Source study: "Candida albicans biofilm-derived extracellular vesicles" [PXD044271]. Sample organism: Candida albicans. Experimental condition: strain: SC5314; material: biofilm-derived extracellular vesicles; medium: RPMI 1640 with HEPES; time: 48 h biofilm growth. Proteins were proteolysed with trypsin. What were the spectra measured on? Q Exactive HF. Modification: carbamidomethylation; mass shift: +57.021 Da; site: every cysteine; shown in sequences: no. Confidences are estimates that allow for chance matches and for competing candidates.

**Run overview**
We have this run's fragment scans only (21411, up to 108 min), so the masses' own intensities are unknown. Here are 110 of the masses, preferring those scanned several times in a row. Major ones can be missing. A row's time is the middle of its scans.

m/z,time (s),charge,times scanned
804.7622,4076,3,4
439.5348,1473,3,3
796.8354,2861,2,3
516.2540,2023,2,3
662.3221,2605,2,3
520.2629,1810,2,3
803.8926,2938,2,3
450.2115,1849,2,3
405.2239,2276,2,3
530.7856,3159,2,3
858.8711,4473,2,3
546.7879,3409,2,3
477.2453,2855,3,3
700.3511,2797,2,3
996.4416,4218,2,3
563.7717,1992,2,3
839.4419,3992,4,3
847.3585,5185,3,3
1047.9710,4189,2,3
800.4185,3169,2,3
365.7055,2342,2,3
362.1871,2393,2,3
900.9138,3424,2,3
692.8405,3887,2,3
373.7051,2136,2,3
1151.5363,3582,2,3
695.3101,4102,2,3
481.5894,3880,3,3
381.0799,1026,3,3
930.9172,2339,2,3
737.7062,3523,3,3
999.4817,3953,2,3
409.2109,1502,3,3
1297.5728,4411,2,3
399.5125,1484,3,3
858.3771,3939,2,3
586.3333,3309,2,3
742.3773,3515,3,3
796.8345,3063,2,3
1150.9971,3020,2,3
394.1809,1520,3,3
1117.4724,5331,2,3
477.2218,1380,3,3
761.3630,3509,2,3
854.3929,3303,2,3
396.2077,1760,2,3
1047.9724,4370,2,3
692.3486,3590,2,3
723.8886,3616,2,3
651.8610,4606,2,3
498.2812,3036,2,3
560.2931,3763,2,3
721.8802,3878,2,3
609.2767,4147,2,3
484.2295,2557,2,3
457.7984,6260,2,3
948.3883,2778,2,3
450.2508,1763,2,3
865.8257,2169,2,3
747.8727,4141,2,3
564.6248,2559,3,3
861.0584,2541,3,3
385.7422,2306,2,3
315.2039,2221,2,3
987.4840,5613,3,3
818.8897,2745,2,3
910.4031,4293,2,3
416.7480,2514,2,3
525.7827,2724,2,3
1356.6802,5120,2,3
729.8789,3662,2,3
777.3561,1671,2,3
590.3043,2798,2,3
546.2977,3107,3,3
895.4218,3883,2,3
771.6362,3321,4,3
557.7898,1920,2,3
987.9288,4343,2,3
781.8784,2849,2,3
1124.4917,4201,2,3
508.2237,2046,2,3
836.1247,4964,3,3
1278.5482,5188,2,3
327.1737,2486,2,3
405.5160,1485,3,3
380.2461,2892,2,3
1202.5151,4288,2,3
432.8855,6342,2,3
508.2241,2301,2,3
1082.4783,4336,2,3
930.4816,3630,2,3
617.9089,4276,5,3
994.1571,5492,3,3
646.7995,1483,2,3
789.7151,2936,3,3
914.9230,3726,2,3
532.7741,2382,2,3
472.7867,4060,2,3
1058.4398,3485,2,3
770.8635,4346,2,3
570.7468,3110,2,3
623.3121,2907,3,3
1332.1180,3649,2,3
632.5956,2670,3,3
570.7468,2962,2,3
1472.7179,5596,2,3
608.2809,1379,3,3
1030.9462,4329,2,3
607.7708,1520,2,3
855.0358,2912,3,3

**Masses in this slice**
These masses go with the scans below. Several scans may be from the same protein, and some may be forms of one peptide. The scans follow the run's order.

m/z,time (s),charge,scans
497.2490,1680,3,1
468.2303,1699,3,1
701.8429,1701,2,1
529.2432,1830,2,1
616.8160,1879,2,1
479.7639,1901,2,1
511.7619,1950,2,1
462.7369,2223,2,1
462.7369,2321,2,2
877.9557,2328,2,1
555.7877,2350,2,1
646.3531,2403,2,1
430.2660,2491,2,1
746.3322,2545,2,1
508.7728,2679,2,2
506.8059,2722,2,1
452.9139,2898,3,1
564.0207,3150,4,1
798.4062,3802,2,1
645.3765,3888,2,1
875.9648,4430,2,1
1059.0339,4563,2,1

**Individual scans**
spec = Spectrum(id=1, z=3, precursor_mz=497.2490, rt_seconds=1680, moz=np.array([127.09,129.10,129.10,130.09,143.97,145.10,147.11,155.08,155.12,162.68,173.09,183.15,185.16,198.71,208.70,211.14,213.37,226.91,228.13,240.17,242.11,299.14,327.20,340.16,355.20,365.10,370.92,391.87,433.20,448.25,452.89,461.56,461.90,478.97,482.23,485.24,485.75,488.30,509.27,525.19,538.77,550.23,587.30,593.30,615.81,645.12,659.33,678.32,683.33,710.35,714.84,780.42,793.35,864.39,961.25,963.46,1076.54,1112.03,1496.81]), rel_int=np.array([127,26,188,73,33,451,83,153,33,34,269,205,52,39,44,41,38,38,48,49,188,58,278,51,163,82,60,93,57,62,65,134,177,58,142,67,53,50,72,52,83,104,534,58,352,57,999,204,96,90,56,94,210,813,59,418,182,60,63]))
Fragment assignments: 147.11 y1, 550.23 y4, 678.32 y5, 793.35 y6, 864.39 y7, 963.46 y8, 482.23 y8++, 1076.54 y9, 538.77 y9++, 587.30 y10++, 615.81 y11++, 659.33 y12++, 173.09 b2, 129.10 y1-H2O, 130.09 y1-NH3, 155.08 b2-H2O, 242.11 b3-H2O, 299.14 b4-H2O, 509.27 b6-H2O, 145.10 a2, 183.15 PI-CO internal, 211.14 PI internal, 355.20 SGPI internal
Ranked matches:
- ATSGPIVADKNCEK (confidence 0.99)
Source protein: proteasome endopeptidase complex (PUP1, A0A1D8PU67)

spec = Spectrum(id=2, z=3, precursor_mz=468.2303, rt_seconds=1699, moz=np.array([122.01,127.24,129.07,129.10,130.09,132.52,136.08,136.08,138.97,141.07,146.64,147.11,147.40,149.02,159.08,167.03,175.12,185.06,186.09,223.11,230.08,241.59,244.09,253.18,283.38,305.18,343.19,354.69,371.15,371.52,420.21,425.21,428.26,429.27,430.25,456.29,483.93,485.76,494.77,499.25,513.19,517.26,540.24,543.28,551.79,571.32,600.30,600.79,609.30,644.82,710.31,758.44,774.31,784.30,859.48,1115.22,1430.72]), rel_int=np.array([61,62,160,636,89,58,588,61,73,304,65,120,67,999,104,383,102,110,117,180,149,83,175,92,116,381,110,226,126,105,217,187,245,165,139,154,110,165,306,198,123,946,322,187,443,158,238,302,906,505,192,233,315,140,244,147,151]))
Fragment assignments: 147.11 y1, 305.18 y3, 420.21 y4, 517.26 y5, 758.44 y7, 859.48 y8, 430.25 y8++, 494.77 y9++, 551.79 y10++, 609.30 y11++, 644.82 y12++, 186.09 b3, 129.10 y1-H2O, 130.09 y1-NH3, 499.25 y5-H2O, 485.76 y9-H2O++, 543.28 y10-NH3++, 600.30 y11-H2O++, 600.79 y11-NH3++, 129.07 GA internal, 141.07 GT-H2O internal, 159.08 GT internal, 230.08 DN internal, 244.09 NE internal, 371.15 PN(deam)GT internal
Ranked matches:
- GGADNETLKPN(deam)GTK (confidence 0.99)
Source protein: Pyridoxine 4-dehydrogenase (CAALFM_CR09100CA, A0A1D8PTW9)

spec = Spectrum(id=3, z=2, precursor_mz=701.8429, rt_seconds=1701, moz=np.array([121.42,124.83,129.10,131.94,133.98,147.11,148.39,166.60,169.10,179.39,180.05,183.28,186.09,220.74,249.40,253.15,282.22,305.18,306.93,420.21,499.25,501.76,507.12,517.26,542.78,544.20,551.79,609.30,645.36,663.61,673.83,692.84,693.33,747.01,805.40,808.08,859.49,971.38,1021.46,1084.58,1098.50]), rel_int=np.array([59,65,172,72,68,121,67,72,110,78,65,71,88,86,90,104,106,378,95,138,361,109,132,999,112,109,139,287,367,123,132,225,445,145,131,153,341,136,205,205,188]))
The same neutral mass as scan 2, at another charge and at about the same time. Recurring here: scan 2's b3, y1, y3, y4, y5, y8, y10++ and y11++.
Fragment assignments: 147.11 y1, 305.18 y3, 420.21 y4, 517.26 y5, 645.36 y6, 859.49 y8, 551.79 y10++, 609.30 y11++, 186.09 b3, 544.20 b6, 1098.50 b11, 129.10 y1-H2O, 499.25 y5-H2O, 542.78 y10-H2O++, 692.84 p-H2O++, 693.33 p-NH3++
Ranked matches:
- GGADNETLKPN(deam)GTK (confidence 0.99)
Source protein: Pyridoxine 4-dehydrogenase (CAALFM_CR09100CA, A0A1D8PTW9)

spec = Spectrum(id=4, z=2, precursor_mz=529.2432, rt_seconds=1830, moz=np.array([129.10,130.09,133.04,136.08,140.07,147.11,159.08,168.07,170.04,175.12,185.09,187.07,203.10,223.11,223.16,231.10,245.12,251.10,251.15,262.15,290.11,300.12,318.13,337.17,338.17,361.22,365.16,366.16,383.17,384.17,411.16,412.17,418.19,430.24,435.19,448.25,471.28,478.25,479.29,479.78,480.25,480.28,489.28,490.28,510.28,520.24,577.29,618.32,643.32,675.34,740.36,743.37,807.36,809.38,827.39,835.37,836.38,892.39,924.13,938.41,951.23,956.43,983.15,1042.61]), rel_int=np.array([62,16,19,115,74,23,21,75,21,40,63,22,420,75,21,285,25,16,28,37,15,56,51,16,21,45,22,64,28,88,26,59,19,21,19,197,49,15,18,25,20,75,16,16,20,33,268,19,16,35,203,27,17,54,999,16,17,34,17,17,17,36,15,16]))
Fragment assignments: 175.12 y1, 262.15 y2, 361.22 y3, 448.25 y4, 577.29 y5, 740.36 y6, 827.39 y7, 956.43 y8, 231.10 b2, 318.13 b3, 245.12 y2-NH3, 430.24 y4-H2O, 809.38 y7-H2O, 938.41 y8-H2O, 300.12 b3-H2O, 203.10 a2, 520.24 p-H2O++, 223.11 SY-CO internal, 251.10 SY internal, 136.08 immonium Y
Ranked matches:
- TESYESVSR (confidence 0.99)
Source protein: Rab family GTPase (YPT31, A0A1D8PTI2)

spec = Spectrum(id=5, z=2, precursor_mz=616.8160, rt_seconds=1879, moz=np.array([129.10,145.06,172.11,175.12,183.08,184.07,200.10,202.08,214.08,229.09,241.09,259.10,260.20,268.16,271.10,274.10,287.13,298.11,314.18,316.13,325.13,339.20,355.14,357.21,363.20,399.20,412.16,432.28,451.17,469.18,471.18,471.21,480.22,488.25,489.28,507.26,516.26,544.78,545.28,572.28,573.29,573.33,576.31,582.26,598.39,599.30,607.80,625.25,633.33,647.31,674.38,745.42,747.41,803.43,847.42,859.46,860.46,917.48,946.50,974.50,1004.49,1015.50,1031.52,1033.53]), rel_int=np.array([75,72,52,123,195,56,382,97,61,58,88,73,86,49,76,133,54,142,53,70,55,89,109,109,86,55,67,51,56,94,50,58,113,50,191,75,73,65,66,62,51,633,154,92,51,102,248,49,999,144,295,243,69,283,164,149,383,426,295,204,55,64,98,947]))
Fragment assignments: 175.12 y1, 363.20 y3, 573.33 y5, 674.38 y6, 745.42 y7, 859.46 y8, 946.50 y9, 1033.53 y10, 200.10 b2, 287.13 b3, 183.08 b2-NH3, 471.18 b5-NH3, 172.11 a2
Ranked matches:
- AQSSNATPLSTR (confidence 0.99)
Source protein: Protein transport protein Sec61 subunit beta (CAALFM_CR01490CA, A0A1D8PRY9)

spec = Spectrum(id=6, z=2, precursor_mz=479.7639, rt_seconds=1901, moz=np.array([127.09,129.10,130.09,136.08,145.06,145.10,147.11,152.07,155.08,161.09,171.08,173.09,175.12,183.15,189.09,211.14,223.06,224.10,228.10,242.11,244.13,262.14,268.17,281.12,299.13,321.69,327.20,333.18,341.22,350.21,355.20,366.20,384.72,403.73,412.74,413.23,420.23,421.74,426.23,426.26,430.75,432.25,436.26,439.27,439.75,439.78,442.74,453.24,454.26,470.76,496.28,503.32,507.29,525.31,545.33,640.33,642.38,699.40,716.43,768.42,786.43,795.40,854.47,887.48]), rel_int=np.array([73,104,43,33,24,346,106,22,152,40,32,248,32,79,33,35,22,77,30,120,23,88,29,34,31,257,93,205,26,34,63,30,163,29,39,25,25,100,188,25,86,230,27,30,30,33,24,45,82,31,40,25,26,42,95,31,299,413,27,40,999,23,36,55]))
Relative to scan 1, this peptide measures about 531.21 Da lighter. Recurring here: scan 1's b2 and y1. Shifted by that mass, divided by the ion's charge: scan 1's y6 to 262.14 (y2 here), y7 to 333.18 (y3 here), y8 to 432.25 (y4 here), y9 to 545.33 (y5 here), y10++ to 321.69 (y6++ here).
Fragment assignments: 147.11 y1, 262.14 y2, 333.18 y3, 432.25 y4, 545.33 y5, 642.38 y6, 321.69 y6++, 699.40 y7, 350.21 y7++, 786.43 y8, 887.48 y9, 173.09 b2, 129.10 y1-H2O, 130.09 y1-NH3, 244.13 y2-H2O, 768.42 y8-H2O, 384.72 y8-H2O++, 155.08 b2-H2O, 242.11 b3-H2O, 299.13 b4-H2O, 145.10 a2, 470.76 p-H2O++, 145.06 SG internal, 161.09 TS-CO internal, 171.08 TS-H2O internal, 183.15 PI-CO internal, 189.09 TS internal, 211.14 PI internal, 268.17 GPI internal, 355.20 SGPI internal, 496.28 PIVAD internal
Ranked matches:
- ATSGPIVADK (confidence 0.99)
Source protein: proteasome endopeptidase complex (PUP1, A0A1D8PU67)

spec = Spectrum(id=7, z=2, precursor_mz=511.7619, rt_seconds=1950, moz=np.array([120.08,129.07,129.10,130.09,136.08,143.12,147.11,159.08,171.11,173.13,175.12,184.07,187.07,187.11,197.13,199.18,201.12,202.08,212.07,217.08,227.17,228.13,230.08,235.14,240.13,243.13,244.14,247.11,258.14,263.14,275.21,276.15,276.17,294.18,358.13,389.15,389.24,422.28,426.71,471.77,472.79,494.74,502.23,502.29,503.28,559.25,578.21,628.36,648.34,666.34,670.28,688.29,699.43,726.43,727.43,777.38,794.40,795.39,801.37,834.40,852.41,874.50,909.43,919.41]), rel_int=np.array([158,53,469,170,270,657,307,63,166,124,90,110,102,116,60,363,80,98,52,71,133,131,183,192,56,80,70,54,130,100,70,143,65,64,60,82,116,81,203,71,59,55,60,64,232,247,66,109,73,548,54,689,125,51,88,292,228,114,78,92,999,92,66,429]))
Fragment assignments: 147.11 y1, 275.21 y2, 422.28 y3, 666.34 y5, 795.39 y6, 852.41 y7, 426.71 y7++, 171.11 b2, 228.13 b3, 129.10 y1-H2O, 130.09 y1-NH3, 648.34 y5-H2O, 777.38 y6-H2O, 834.40 y7-H2O, 143.12 a2, 120.08 immonium F
Ranked matches:
- GLGEEDFKK (confidence 0.99)
Source protein: Serine hydroxymethyltransferase, cytosolic (SHM2, O13426)
Looks chimeric with: NDQYNLEK (2+, m/z 512.24): 230.08 b2, 276.15 y2, 358.13 b3, 389.24 y3, 503.28 y4, 794.40 y6, 909.43 y7

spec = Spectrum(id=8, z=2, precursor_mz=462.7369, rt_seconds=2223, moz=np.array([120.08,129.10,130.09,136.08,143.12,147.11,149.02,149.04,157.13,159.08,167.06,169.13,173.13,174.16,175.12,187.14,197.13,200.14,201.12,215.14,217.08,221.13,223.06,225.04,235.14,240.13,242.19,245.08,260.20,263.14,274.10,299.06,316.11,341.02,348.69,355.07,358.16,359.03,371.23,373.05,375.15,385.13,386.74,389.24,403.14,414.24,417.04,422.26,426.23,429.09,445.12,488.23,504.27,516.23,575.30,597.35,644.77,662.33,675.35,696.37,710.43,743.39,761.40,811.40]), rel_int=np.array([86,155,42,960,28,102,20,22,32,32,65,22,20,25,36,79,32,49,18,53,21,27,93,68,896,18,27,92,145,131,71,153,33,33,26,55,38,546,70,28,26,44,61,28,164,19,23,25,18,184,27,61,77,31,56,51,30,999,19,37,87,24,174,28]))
Fragment assignments: 147.11 y1, 260.20 y2, 389.24 y3, 504.27 y4, 575.30 y5, 662.33 y6, 761.40 y7, 263.14 b2, 129.10 y1-H2O, 130.09 y1-NH3, 242.19 y2-H2O, 371.23 y3-H2O, 743.39 y7-H2O, 235.14 a2, 159.08 SA internal, 217.08 DE-CO internal, 245.08 DE internal, 274.10 SAD internal, 316.11 ADE internal, 358.16 DEL internal, 403.14 SADE internal, 136.08 immonium Y
Ranked matches:
- YVSADELK (confidence 0.99)
Source protein: Isopentenyl-diphosphate delta-isomerase (IDI1, A0A1D8PLI2)

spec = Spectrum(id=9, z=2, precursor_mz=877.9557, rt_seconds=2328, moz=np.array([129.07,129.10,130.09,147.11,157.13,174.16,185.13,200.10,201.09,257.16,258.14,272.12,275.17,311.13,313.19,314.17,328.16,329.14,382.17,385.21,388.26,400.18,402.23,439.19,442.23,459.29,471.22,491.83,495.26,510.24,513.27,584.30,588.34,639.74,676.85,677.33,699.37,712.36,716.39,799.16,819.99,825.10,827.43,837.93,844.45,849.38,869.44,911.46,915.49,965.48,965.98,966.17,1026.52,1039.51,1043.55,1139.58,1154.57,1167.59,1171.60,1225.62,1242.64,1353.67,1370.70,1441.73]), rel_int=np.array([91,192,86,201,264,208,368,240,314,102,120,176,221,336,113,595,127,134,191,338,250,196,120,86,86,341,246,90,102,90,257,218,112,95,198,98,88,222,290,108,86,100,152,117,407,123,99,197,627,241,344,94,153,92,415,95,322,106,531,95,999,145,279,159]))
Fragment assignments: 147.11 y1, 275.17 y2, 388.26 y3, 459.29 y4, 588.34 y5, 716.39 y6, 844.45 y7, 915.49 y8, 1043.55 y9, 1171.60 y10, 1242.64 y11, 1370.70 y12, 1441.73 y13, 185.13 b2, 314.17 b3, 385.21 b4, 513.27 b5, 584.30 b6, 712.36 b7, 911.46 b9, 1039.51 b10, 129.10 y1-H2O, 130.09 y1-NH3, 257.16 y2-H2O, 258.14 y2-NH3, 699.37 y6-NH3, 827.43 y7-NH3, 1026.52 y9-NH3, 1154.57 y10-NH3, 1225.62 y11-NH3, 1353.67 y12-NH3, 676.85 y12-H2O++, 677.33 y12-NH3++, 495.26 b5-H2O, 157.13 a2, 869.44 p-NH3++, 200.10 AQ internal, 201.09 AE internal, 272.12 AEA internal, 311.13 EAQ-H2O internal, 313.19 ALQ internal, 328.16 QAQ internal, 329.14 EAQ internal, 400.18 AEAQ internal, 442.23 QEAL internal
Ranked matches:
- IAEAQAQQAQQEALQK (confidence 0.99)
Source protein: Nascent polypeptide-associated complex subunit alpha (EGD2, Q5ANP2)

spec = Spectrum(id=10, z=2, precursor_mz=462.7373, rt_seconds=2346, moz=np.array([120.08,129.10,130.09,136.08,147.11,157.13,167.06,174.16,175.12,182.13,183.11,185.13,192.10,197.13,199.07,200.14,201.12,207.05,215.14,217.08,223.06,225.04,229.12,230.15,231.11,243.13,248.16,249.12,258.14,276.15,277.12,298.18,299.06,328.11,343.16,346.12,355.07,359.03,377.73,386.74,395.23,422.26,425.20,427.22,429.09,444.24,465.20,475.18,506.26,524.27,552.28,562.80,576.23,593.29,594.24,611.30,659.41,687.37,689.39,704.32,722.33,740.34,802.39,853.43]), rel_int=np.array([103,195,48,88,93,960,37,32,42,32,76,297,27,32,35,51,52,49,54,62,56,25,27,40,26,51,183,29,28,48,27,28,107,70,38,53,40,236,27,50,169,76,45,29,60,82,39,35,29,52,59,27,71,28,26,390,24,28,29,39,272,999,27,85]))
Fragment assignments: 147.11 y1, 248.16 y2, 395.23 y3, 524.27 y4, 611.30 y5, 740.34 y6, 853.43 y7, 427.22 y7++, 185.13 b2, 129.10 y1-H2O, 130.09 y1-NH3, 230.15 y2-H2O, 506.26 y4-H2O, 593.29 y5-H2O, 722.33 y6-H2O, 157.13 a2, 199.07 ES-H2O internal, 215.14 LE-CO internal, 217.08 ES internal, 231.11 FT-H2O internal, 243.13 LE internal, 249.12 FT internal, 277.12 EF internal, 328.11 ESE-H2O internal, 346.12 ESE internal, 465.20 SEFT internal, 120.08 immonium F
Ranked matches:
- ALESEFTK (confidence 0.99)
Source protein: Serine hydroxymethyltransferase, cytosolic (SHM2, O13426)

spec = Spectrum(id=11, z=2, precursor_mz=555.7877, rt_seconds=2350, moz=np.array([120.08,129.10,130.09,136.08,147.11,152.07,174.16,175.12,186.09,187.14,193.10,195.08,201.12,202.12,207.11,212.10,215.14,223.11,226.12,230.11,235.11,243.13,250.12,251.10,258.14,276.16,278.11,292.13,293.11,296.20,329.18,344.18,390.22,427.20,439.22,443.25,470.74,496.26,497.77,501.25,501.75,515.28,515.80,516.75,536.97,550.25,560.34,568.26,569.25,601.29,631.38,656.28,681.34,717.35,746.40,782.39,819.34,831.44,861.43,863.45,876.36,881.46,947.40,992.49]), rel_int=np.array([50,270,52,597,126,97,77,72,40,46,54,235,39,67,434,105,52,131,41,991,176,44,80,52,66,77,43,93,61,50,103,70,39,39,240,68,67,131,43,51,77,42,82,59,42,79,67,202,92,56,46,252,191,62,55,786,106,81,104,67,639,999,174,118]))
Fragment assignments: 147.11 y1, 276.16 y2, 439.22 y3, 568.26 y4, 681.34 y5, 782.39 y6, 881.46 y7, 230.11 b2, 329.18 b3, 129.10 y1-H2O, 130.09 y1-NH3, 258.14 y2-H2O, 550.25 y4-H2O, 863.45 y7-H2O, 992.49 y8-NH3, 496.26 y8-H2O++, 212.10 b2-H2O, 202.12 a2, 187.14 TI-CO internal, 201.12 VT internal, 215.14 TI internal, 243.13 IE internal, 293.11 EY internal, 344.18 TIE internal, 443.25 VTIE internal, 136.08 immonium Y
Ranked matches:
- TQVTIEYEK (confidence 0.99)
Source protein: S-adenosylmethionine synthase (SAM2, A0A1D8PF68)

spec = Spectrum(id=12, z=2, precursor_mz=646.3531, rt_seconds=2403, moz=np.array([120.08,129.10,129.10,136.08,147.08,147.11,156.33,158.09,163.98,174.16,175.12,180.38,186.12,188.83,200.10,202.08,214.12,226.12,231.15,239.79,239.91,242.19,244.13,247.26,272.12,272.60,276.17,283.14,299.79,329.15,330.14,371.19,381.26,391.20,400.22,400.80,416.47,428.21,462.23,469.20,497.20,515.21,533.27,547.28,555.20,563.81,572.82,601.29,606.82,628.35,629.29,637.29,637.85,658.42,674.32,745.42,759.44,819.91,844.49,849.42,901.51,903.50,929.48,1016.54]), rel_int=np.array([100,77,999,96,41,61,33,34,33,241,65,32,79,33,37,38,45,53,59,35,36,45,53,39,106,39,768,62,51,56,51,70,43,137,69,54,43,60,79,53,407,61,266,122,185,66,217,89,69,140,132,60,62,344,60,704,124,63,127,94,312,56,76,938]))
Fragment assignments: 175.12 y1, 462.23 y4, 533.27 y5, 745.42 y7, 844.49 y8, 572.82 y11++, 276.17 b2, 391.20 b3, 547.28 b5, 759.44 b7, 901.51 b9, 1016.54 b10, 158.09 y1-NH3, 563.81 y11-H2O++, 628.35 b6-H2O, 244.13 KD internal, 272.12 DGV internal, 371.19 DGVV internal, 400.22 KDGV internal, 120.08 immonium F
Ranked matches:
- FKDGVVIAADTR (confidence 0.99)
Source protein: proteasome endopeptidase complex (PUP1, A0A1D8PU67)

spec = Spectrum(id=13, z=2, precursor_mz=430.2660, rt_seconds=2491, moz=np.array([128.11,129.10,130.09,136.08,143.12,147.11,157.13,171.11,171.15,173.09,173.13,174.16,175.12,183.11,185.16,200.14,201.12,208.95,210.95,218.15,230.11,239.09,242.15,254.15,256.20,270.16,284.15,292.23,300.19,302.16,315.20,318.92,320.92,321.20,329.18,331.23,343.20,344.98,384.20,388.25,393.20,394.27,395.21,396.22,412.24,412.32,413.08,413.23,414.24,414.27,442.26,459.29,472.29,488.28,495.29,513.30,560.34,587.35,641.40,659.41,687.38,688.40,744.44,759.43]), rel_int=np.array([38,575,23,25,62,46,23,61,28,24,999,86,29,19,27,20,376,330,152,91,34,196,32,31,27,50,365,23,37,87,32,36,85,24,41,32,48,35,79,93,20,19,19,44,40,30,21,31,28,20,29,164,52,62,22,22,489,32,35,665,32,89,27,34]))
Fragment assignments: 147.11 y1, 218.15 y2, 331.23 y3, 388.25 y4, 459.29 y5, 560.34 y6, 659.41 y7, 201.12 b2, 300.19 b3, 129.10 y1-H2O, 130.09 y1-NH3, 200.14 y2-H2O, 442.26 y5-NH3, 641.40 y7-H2O, 321.20 y7-H2O++, 183.11 b2-H2O, 173.13 a2, 143.12 GL-CO internal, 171.11 GL internal, 173.09 TA internal, 230.11 TAG internal, 242.15 AGL internal, 329.18 VTAG internal, 343.20 TAGL internal
Ranked matches:
- SLVTAGLAK (confidence 0.99)
Source protein: S-adenosylmethionine synthase (SAM2, A0A1D8PF68)

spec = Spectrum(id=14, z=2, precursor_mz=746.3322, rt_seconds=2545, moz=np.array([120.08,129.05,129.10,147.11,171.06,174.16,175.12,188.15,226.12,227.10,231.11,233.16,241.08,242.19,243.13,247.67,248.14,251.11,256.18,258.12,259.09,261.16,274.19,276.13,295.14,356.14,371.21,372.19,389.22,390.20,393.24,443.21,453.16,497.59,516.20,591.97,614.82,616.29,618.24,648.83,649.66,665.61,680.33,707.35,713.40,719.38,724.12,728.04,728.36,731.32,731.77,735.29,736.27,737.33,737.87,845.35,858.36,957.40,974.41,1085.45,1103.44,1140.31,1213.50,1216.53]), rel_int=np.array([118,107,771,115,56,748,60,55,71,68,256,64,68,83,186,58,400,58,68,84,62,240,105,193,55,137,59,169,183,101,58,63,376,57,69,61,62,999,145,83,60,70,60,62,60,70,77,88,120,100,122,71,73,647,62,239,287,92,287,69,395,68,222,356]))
Fragment assignments: 147.11 y1, 261.16 y2, 390.20 y3, 616.29 y5, 731.32 y6, 845.35 y7, 974.41 y8, 1103.44 y9, 1216.53 y10, 276.13 b2, 389.22 b3, 129.10 y1-H2O, 258.12 b2-H2O, 371.21 b3-H2O, 372.19 b3-NH3, 858.36 b7-H2O, 1085.45 b9-NH3, 1213.50 b10-H2O, 248.14 a2, 737.33 p-H2O++, 227.10 PE internal, 241.08 EE-H2O internal, 243.13 LE internal, 259.09 EE internal, 356.14 PEE internal, 120.08 immonium F
Ranked matches:
- QFLEENDPEENK (confidence 0.99)
Source protein: Pyridoxine 4-dehydrogenase (CAALFM_CR09100CA, A0A1D8PTW9)

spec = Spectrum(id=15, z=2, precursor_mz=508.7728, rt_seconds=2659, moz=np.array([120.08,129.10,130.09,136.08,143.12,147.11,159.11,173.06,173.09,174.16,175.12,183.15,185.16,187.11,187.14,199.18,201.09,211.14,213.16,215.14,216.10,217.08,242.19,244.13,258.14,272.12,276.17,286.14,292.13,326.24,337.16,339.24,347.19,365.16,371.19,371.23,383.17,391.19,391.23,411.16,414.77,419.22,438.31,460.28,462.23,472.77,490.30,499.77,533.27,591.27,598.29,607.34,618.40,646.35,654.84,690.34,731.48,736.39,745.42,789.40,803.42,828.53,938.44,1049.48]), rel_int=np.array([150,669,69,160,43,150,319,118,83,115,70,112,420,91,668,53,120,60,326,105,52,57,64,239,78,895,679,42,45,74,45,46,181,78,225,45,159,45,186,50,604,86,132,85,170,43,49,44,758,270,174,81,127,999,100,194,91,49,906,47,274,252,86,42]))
Relative to scan 12, this peptide measures about 275.16 Da lighter. The peaks in common include that scan's y1, y4, y5 and y7. Shifted by that mass: scan 12's b5 to 272.12 (b3 here).
Fragment assignments: 175.12 y1, 276.17 y2, 391.19 y3, 462.23 y4, 533.27 y5, 646.35 y6, 745.42 y7, 173.06 b2, 272.12 b3, 371.19 b4, 244.13 a3, 499.77 p-H2O++, 185.16 VI-CO internal, 213.16 VI internal, 217.08 DT internal
Ranked matches:
- DGVVIAADTR (confidence 0.99)
Source protein: proteasome endopeptidase complex (PUP1, A0A1D8PU67)
Looks chimeric with: TIIKESDEFIAEK (3+, m/z 508.27): 147.11 y1, 215.14 b2, 347.19 y3, 460.28 y4, 607.34 y5, 736.39 y6, 938.44 y8

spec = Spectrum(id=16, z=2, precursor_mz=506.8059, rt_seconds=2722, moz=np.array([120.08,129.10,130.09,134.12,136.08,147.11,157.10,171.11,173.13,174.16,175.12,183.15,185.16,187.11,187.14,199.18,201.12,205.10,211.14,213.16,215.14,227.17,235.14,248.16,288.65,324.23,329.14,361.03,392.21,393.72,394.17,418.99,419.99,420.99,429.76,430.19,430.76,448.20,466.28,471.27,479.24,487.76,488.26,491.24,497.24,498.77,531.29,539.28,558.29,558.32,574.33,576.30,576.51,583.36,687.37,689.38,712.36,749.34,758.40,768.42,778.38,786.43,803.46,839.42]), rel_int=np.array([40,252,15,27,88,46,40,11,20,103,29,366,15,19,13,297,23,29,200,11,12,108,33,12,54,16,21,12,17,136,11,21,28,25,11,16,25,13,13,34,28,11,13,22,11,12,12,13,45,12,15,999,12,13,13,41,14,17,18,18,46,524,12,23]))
Fragment assignments: 147.11 y1, 248.16 y2, 392.21 y4, 479.24 y5, 576.30 y6, 288.65 y6++, 689.38 y7, 786.43 y8, 393.72 y8++, 227.17 b2, 324.23 b3, 129.10 y1-H2O, 130.09 y1-NH3, 558.29 y6-H2O, 768.42 y8-H2O, 199.18 a2, 183.15 LP-CO internal, 211.14 LP internal, 329.14 PSGS internal, 430.19 PSGST internal, 539.28 PIPSGS internal
Ranked matches:
- ILPIPSGSTK (confidence 0.99)
Source protein: Pyridoxine 4-dehydrogenase (CAALFM_CR09100CA, A0A1D8PTW9)

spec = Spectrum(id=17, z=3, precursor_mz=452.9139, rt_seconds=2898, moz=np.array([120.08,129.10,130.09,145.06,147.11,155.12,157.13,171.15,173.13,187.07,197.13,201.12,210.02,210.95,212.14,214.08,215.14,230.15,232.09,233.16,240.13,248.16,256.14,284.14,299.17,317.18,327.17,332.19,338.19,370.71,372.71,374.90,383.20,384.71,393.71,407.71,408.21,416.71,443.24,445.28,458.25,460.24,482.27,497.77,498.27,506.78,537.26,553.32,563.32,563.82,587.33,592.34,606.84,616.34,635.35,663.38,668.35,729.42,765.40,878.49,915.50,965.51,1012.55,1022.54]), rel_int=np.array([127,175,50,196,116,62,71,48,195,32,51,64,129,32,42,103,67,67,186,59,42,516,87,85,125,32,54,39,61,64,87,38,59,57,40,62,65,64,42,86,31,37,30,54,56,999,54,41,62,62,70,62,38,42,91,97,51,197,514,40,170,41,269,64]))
Fragment assignments: 147.11 y1, 248.16 y2, 460.24 y4, 616.34 y5, 729.42 y6, 915.50 y7, 458.25 y7++, 1012.55 y8, 506.78 y8++, 563.32 y9++, 606.84 y10++, 635.35 y11++, 145.06 b2, 232.09 b3, 497.77 b9++, 129.10 y1-H2O, 130.09 y1-NH3, 230.15 y2-H2O, 498.27 y8-NH3++, 214.08 b3-H2O, 327.17 b4-H2O, 173.13 SL-CO internal, 201.12 SL internal, 256.14 PW-CO internal, 284.14 PW internal, 482.27 LRPD internal, 553.32 PWLR internal, 765.40 PWLRPD internal, 563.82 y9++ isotope
Ranked matches:
- SGSLPWLRPDTK (confidence 0.99)
Source protein: S-adenosylmethionine synthase (SAM2, A0A1D8PF68)

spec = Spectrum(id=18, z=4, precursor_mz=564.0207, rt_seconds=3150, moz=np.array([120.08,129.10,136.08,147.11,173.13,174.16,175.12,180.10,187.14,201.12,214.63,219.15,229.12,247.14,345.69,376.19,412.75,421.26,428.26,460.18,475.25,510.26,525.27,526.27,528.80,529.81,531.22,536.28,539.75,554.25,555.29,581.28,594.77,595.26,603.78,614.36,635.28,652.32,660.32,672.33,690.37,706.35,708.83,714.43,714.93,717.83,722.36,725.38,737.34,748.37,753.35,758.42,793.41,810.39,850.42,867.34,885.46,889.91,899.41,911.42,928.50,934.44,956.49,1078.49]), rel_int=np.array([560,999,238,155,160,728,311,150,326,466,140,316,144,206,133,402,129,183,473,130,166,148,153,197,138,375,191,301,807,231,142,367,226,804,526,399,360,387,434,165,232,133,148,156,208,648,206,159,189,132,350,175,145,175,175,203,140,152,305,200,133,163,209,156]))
Fragment assignments: 147.11 y1, 690.37 y5, 345.69 y5++, 1078.49 y9, 539.75 y9++, 603.78 y10++, 660.32 y11++, 717.83 y12++, 753.35 y13++, 889.91 y15++, 247.14 b2, 376.19 b3, 475.25 b4, 635.28 b5, 748.37 b6, 934.44 b8, 129.10 y1-H2O, 536.28 y4-NH3, 594.77 y10-H2O++, 595.26 y10-NH3++, 708.83 y12-H2O++, 219.15 a2, 201.12 EV-CO internal, 229.12 EV internal, 460.18 CLAD internal, 120.08 immonium F, 136.08 immonium Y
Ranked matches:
- VFEVCLADLQGSEDHSYRK (confidence 0.99)
Source protein: Small ribosomal subunit protein eS1 (RPS1, P40910)

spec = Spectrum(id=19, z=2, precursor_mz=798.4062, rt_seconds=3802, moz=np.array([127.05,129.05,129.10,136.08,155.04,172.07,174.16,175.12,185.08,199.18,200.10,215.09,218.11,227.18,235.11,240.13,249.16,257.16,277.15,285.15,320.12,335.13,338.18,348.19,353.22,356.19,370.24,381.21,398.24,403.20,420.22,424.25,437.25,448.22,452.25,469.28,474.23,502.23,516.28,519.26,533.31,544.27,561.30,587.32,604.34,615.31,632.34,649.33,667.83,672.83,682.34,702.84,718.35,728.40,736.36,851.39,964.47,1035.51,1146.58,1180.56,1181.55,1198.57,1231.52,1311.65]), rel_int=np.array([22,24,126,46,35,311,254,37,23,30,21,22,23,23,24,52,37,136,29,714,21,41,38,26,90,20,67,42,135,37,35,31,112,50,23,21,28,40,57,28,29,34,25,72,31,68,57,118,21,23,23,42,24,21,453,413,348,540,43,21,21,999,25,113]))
Fragment assignments: 175.12 y1, 338.18 y2, 437.25 y3, 649.33 y5, 736.36 y6, 851.39 y7, 964.47 y8, 1035.51 y9, 1198.57 y10, 1311.65 y11, 172.07 b2, 285.15 b3, 398.24 b4, 561.30 b5, 632.34 b6, 420.22 y3-NH3, 718.35 y6-H2O, 1180.56 y10-H2O, 1181.55 y10-NH3, 155.04 b2-NH3, 381.21 b4-NH3, 544.27 b5-NH3, 615.31 b6-NH3, 728.40 b7-NH3, 257.16 a3, 370.24 a4, 533.31 a5, 604.34 a6, 199.18 LI-CO internal, 227.18 LI internal, 235.11 YA internal, 249.16 IY-CO internal, 277.15 IY internal, 348.19 IYA internal, 136.08 immonium Y
Ranked matches:
- GNLIYAIDSPDVYR (confidence 0.98)
Source protein: Nascent polypeptide-associated complex subunit alpha (EGD2, Q5ANP2)

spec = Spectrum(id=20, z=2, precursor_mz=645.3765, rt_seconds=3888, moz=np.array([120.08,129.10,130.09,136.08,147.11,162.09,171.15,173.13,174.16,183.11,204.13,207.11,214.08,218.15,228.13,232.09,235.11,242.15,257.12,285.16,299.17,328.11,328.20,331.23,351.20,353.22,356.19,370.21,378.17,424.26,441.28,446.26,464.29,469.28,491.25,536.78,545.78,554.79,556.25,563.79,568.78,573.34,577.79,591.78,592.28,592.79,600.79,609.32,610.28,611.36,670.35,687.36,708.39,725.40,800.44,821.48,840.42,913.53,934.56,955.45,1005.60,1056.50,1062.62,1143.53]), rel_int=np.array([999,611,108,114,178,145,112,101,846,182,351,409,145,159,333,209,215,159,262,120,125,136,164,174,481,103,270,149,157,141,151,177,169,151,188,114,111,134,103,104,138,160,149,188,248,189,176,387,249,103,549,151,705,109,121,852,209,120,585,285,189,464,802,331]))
Fragment assignments: 147.11 y1, 218.15 y2, 331.23 y3, 446.26 y4, 609.32 y5, 708.39 y6, 821.48 y7, 934.56 y8, 1005.60 y9, 1062.62 y10, 228.13 b3, 285.16 b4, 356.19 b5, 469.28 b6, 129.10 y1-H2O, 130.09 y1-NH3, 328.20 a5, 441.28 a6, 242.15 GAL internal, 299.17 AVGA internal, 378.17 VYD internal, 491.25 IVYD internal, 136.08 immonium Y
Ranked matches:
- GAVGALIVYDIAK (confidence 0.99)
Source protein: Rab family GTPase (YPT31, A0A1D8PTI2)

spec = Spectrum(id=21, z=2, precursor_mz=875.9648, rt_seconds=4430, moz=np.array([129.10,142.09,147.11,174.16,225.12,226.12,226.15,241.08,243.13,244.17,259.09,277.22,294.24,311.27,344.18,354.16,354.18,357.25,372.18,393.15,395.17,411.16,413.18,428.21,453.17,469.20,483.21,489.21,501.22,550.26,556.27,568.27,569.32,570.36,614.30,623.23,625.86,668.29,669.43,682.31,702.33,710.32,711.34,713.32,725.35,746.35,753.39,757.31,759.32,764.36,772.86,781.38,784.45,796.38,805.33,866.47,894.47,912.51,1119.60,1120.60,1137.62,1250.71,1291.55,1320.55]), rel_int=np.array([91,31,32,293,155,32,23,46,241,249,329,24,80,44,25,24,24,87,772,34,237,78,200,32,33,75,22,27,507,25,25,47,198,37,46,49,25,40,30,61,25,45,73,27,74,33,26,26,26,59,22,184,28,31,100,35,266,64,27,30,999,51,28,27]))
Fragment assignments: 147.11 y1, 244.17 y2, 357.25 y3, 570.36 y5, 669.43 y6, 784.45 y7, 912.51 y9, 1137.62 y11, 569.32 y11++, 1250.71 y12, 625.86 y12++, 243.13 b2, 372.18 b3, 501.22 b4, 614.30 b5, 129.10 y1-H2O, 226.15 y2-H2O, 1119.60 y11-H2O, 1120.60 y11-NH3, 225.12 b2-H2O, 354.16 b3-H2O, 483.21 b4-H2O, 344.18 a3, 226.12 PQ internal, 241.08 EE-H2O internal, 259.09 EE internal, 354.18 PQGA internal, 428.21 DVNV internal, 469.20 PQGAD internal, 568.27 PQGADV internal
Ranked matches:
- (ac)-SIEEIPQGADVNVIPK (confidence 0.99)
Source protein: Nascent polypeptide-associated complex subunit alpha (EGD2, Q5ANP2)

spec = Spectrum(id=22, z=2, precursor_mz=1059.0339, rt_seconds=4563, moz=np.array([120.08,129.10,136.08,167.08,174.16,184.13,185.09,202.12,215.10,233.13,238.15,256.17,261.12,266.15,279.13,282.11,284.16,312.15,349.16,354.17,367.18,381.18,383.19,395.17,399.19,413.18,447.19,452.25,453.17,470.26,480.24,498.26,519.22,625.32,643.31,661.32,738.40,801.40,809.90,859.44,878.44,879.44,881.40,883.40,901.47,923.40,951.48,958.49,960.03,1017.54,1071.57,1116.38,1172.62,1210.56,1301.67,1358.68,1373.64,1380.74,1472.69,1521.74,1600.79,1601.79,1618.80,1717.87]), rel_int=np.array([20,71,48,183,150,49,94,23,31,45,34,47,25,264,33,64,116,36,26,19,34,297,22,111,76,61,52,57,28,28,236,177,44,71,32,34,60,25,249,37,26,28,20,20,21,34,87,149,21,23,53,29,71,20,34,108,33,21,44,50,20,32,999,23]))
Fragment assignments: 625.32 y5, 738.40 y6, 901.47 y7, 958.49 y8, 1071.57 y9, 1172.62 y10, 1301.67 y11, 1358.68 y12, 1521.74 y13, 1618.80 y14, 809.90 y14++, 1717.87 y15, 859.44 y15++, 951.48 y17++, 215.10 b2, 312.15 b3, 399.19 b4, 498.26 b5, 129.10 y1-H2O, 1600.79 y14-H2O, 381.18 b4-H2O, 480.24 b5-H2O, 284.16 a3, 470.26 a5, 167.08 PS-H2O internal, 185.09 PS internal, 233.13 PY-CO internal, 261.12 PY internal, 447.19 PYGE internal, 661.32 PYGETI internal, 136.08 immonium Y, 1601.79 y14-H2O isotope
Ranked matches:
- VDPSVPYGETIGYISEYVK with an M+1 precursor (confidence 0.99)
Source protein: Pyridoxine 4-dehydrogenase (CAALFM_CR09100CA, A0A1D8PTW9)

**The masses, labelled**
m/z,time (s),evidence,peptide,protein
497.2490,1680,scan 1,ATSGPIVADKNCEK,PUP1
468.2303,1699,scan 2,GGADNETLKPN(deam)GTK,Pyridoxine 4-dehydrogenase (A0A1D8PTW9)
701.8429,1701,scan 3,GGADNETLKPN(deam)GTK,Pyridoxine 4-dehydrogenase (A0A1D8PTW9)
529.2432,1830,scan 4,TESYESVSR,YPT31
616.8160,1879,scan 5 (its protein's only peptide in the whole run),AQSSNATPLSTR,Protein transport protein Sec61 subunit beta (A0A1D8PRY9) (rests on one peptide)
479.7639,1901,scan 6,ATSGPIVADK,PUP1
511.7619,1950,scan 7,GLGEEDFKK,SHM2
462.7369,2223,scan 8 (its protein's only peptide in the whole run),YVSADELK,IDI1 (rests on one peptide)
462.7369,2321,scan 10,ALESEFTK,SHM2
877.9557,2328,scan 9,IAEAQAQQAQQEALQK,EGD2
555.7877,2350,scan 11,TQVTIEYEK,SAM2
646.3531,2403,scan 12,FKDGVVIAADTR,PUP1
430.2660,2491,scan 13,SLVTAGLAK,SAM2
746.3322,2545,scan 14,QFLEENDPEENK,Pyridoxine 4-dehydrogenase (A0A1D8PTW9)
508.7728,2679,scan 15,DGVVIAADTR,PUP1
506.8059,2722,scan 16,ILPIPSGSTK,Pyridoxine 4-dehydrogenase (A0A1D8PTW9)
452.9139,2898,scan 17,SGSLPWLRPDTK,SAM2
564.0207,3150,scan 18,VFEVCLADLQGSEDHSYRK,RPS1
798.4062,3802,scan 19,GNLIYAIDSPDVYR,EGD2
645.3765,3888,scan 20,GAVGALIVYDIAK,YPT31
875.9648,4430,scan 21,(ac)-SIEEIPQGADVNVIPK,EGD2
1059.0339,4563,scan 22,VDPSVPYGETIGYISEYVK with an M+1 precursor,Pyridoxine 4-dehydrogenase (A0A1D8PTW9)

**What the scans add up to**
- Scans 1, 6, 12 and 15: 4 peptides of proteasome endopeptidase complex (PUP1, A0A1D8PU67). These scans cover residues 37-62 of its 272 residues.
- Scans 2, 3, 14, 16 and 22: 4 peptides of Pyridoxine 4-dehydrogenase (CAALFM_CR09100CA, A0A1D8PTW9). These scans cover residues 67-78, 86-99, 130-148 and 295-304 of its 349 residues.
- Scans 4 and 20: 2 peptides of Rab family GTPase (YPT31, A0A1D8PTI2). These scans cover residues 87-108 of its 222 residues.
- Scans 7 and 10: 2 peptides of Serine hydroxymethyltransferase, cytosolic (SHM2, O13426). These scans cover residues 329-336 and 404-412 of its 470 residues.
- Scans 9, 19 and 21: 3 peptides of Nascent polypeptide-associated complex subunit alpha (EGD2, Q5ANP2). These scans cover residues 2-17, 46-59 and 80-95 of its 178 residues.
- Scans 11, 13 and 17: 3 peptides of S-adenosylmethionine synthase (SAM2, A0A1D8PF68). These scans cover residues 160-180 and 294-302 of its 385 residues.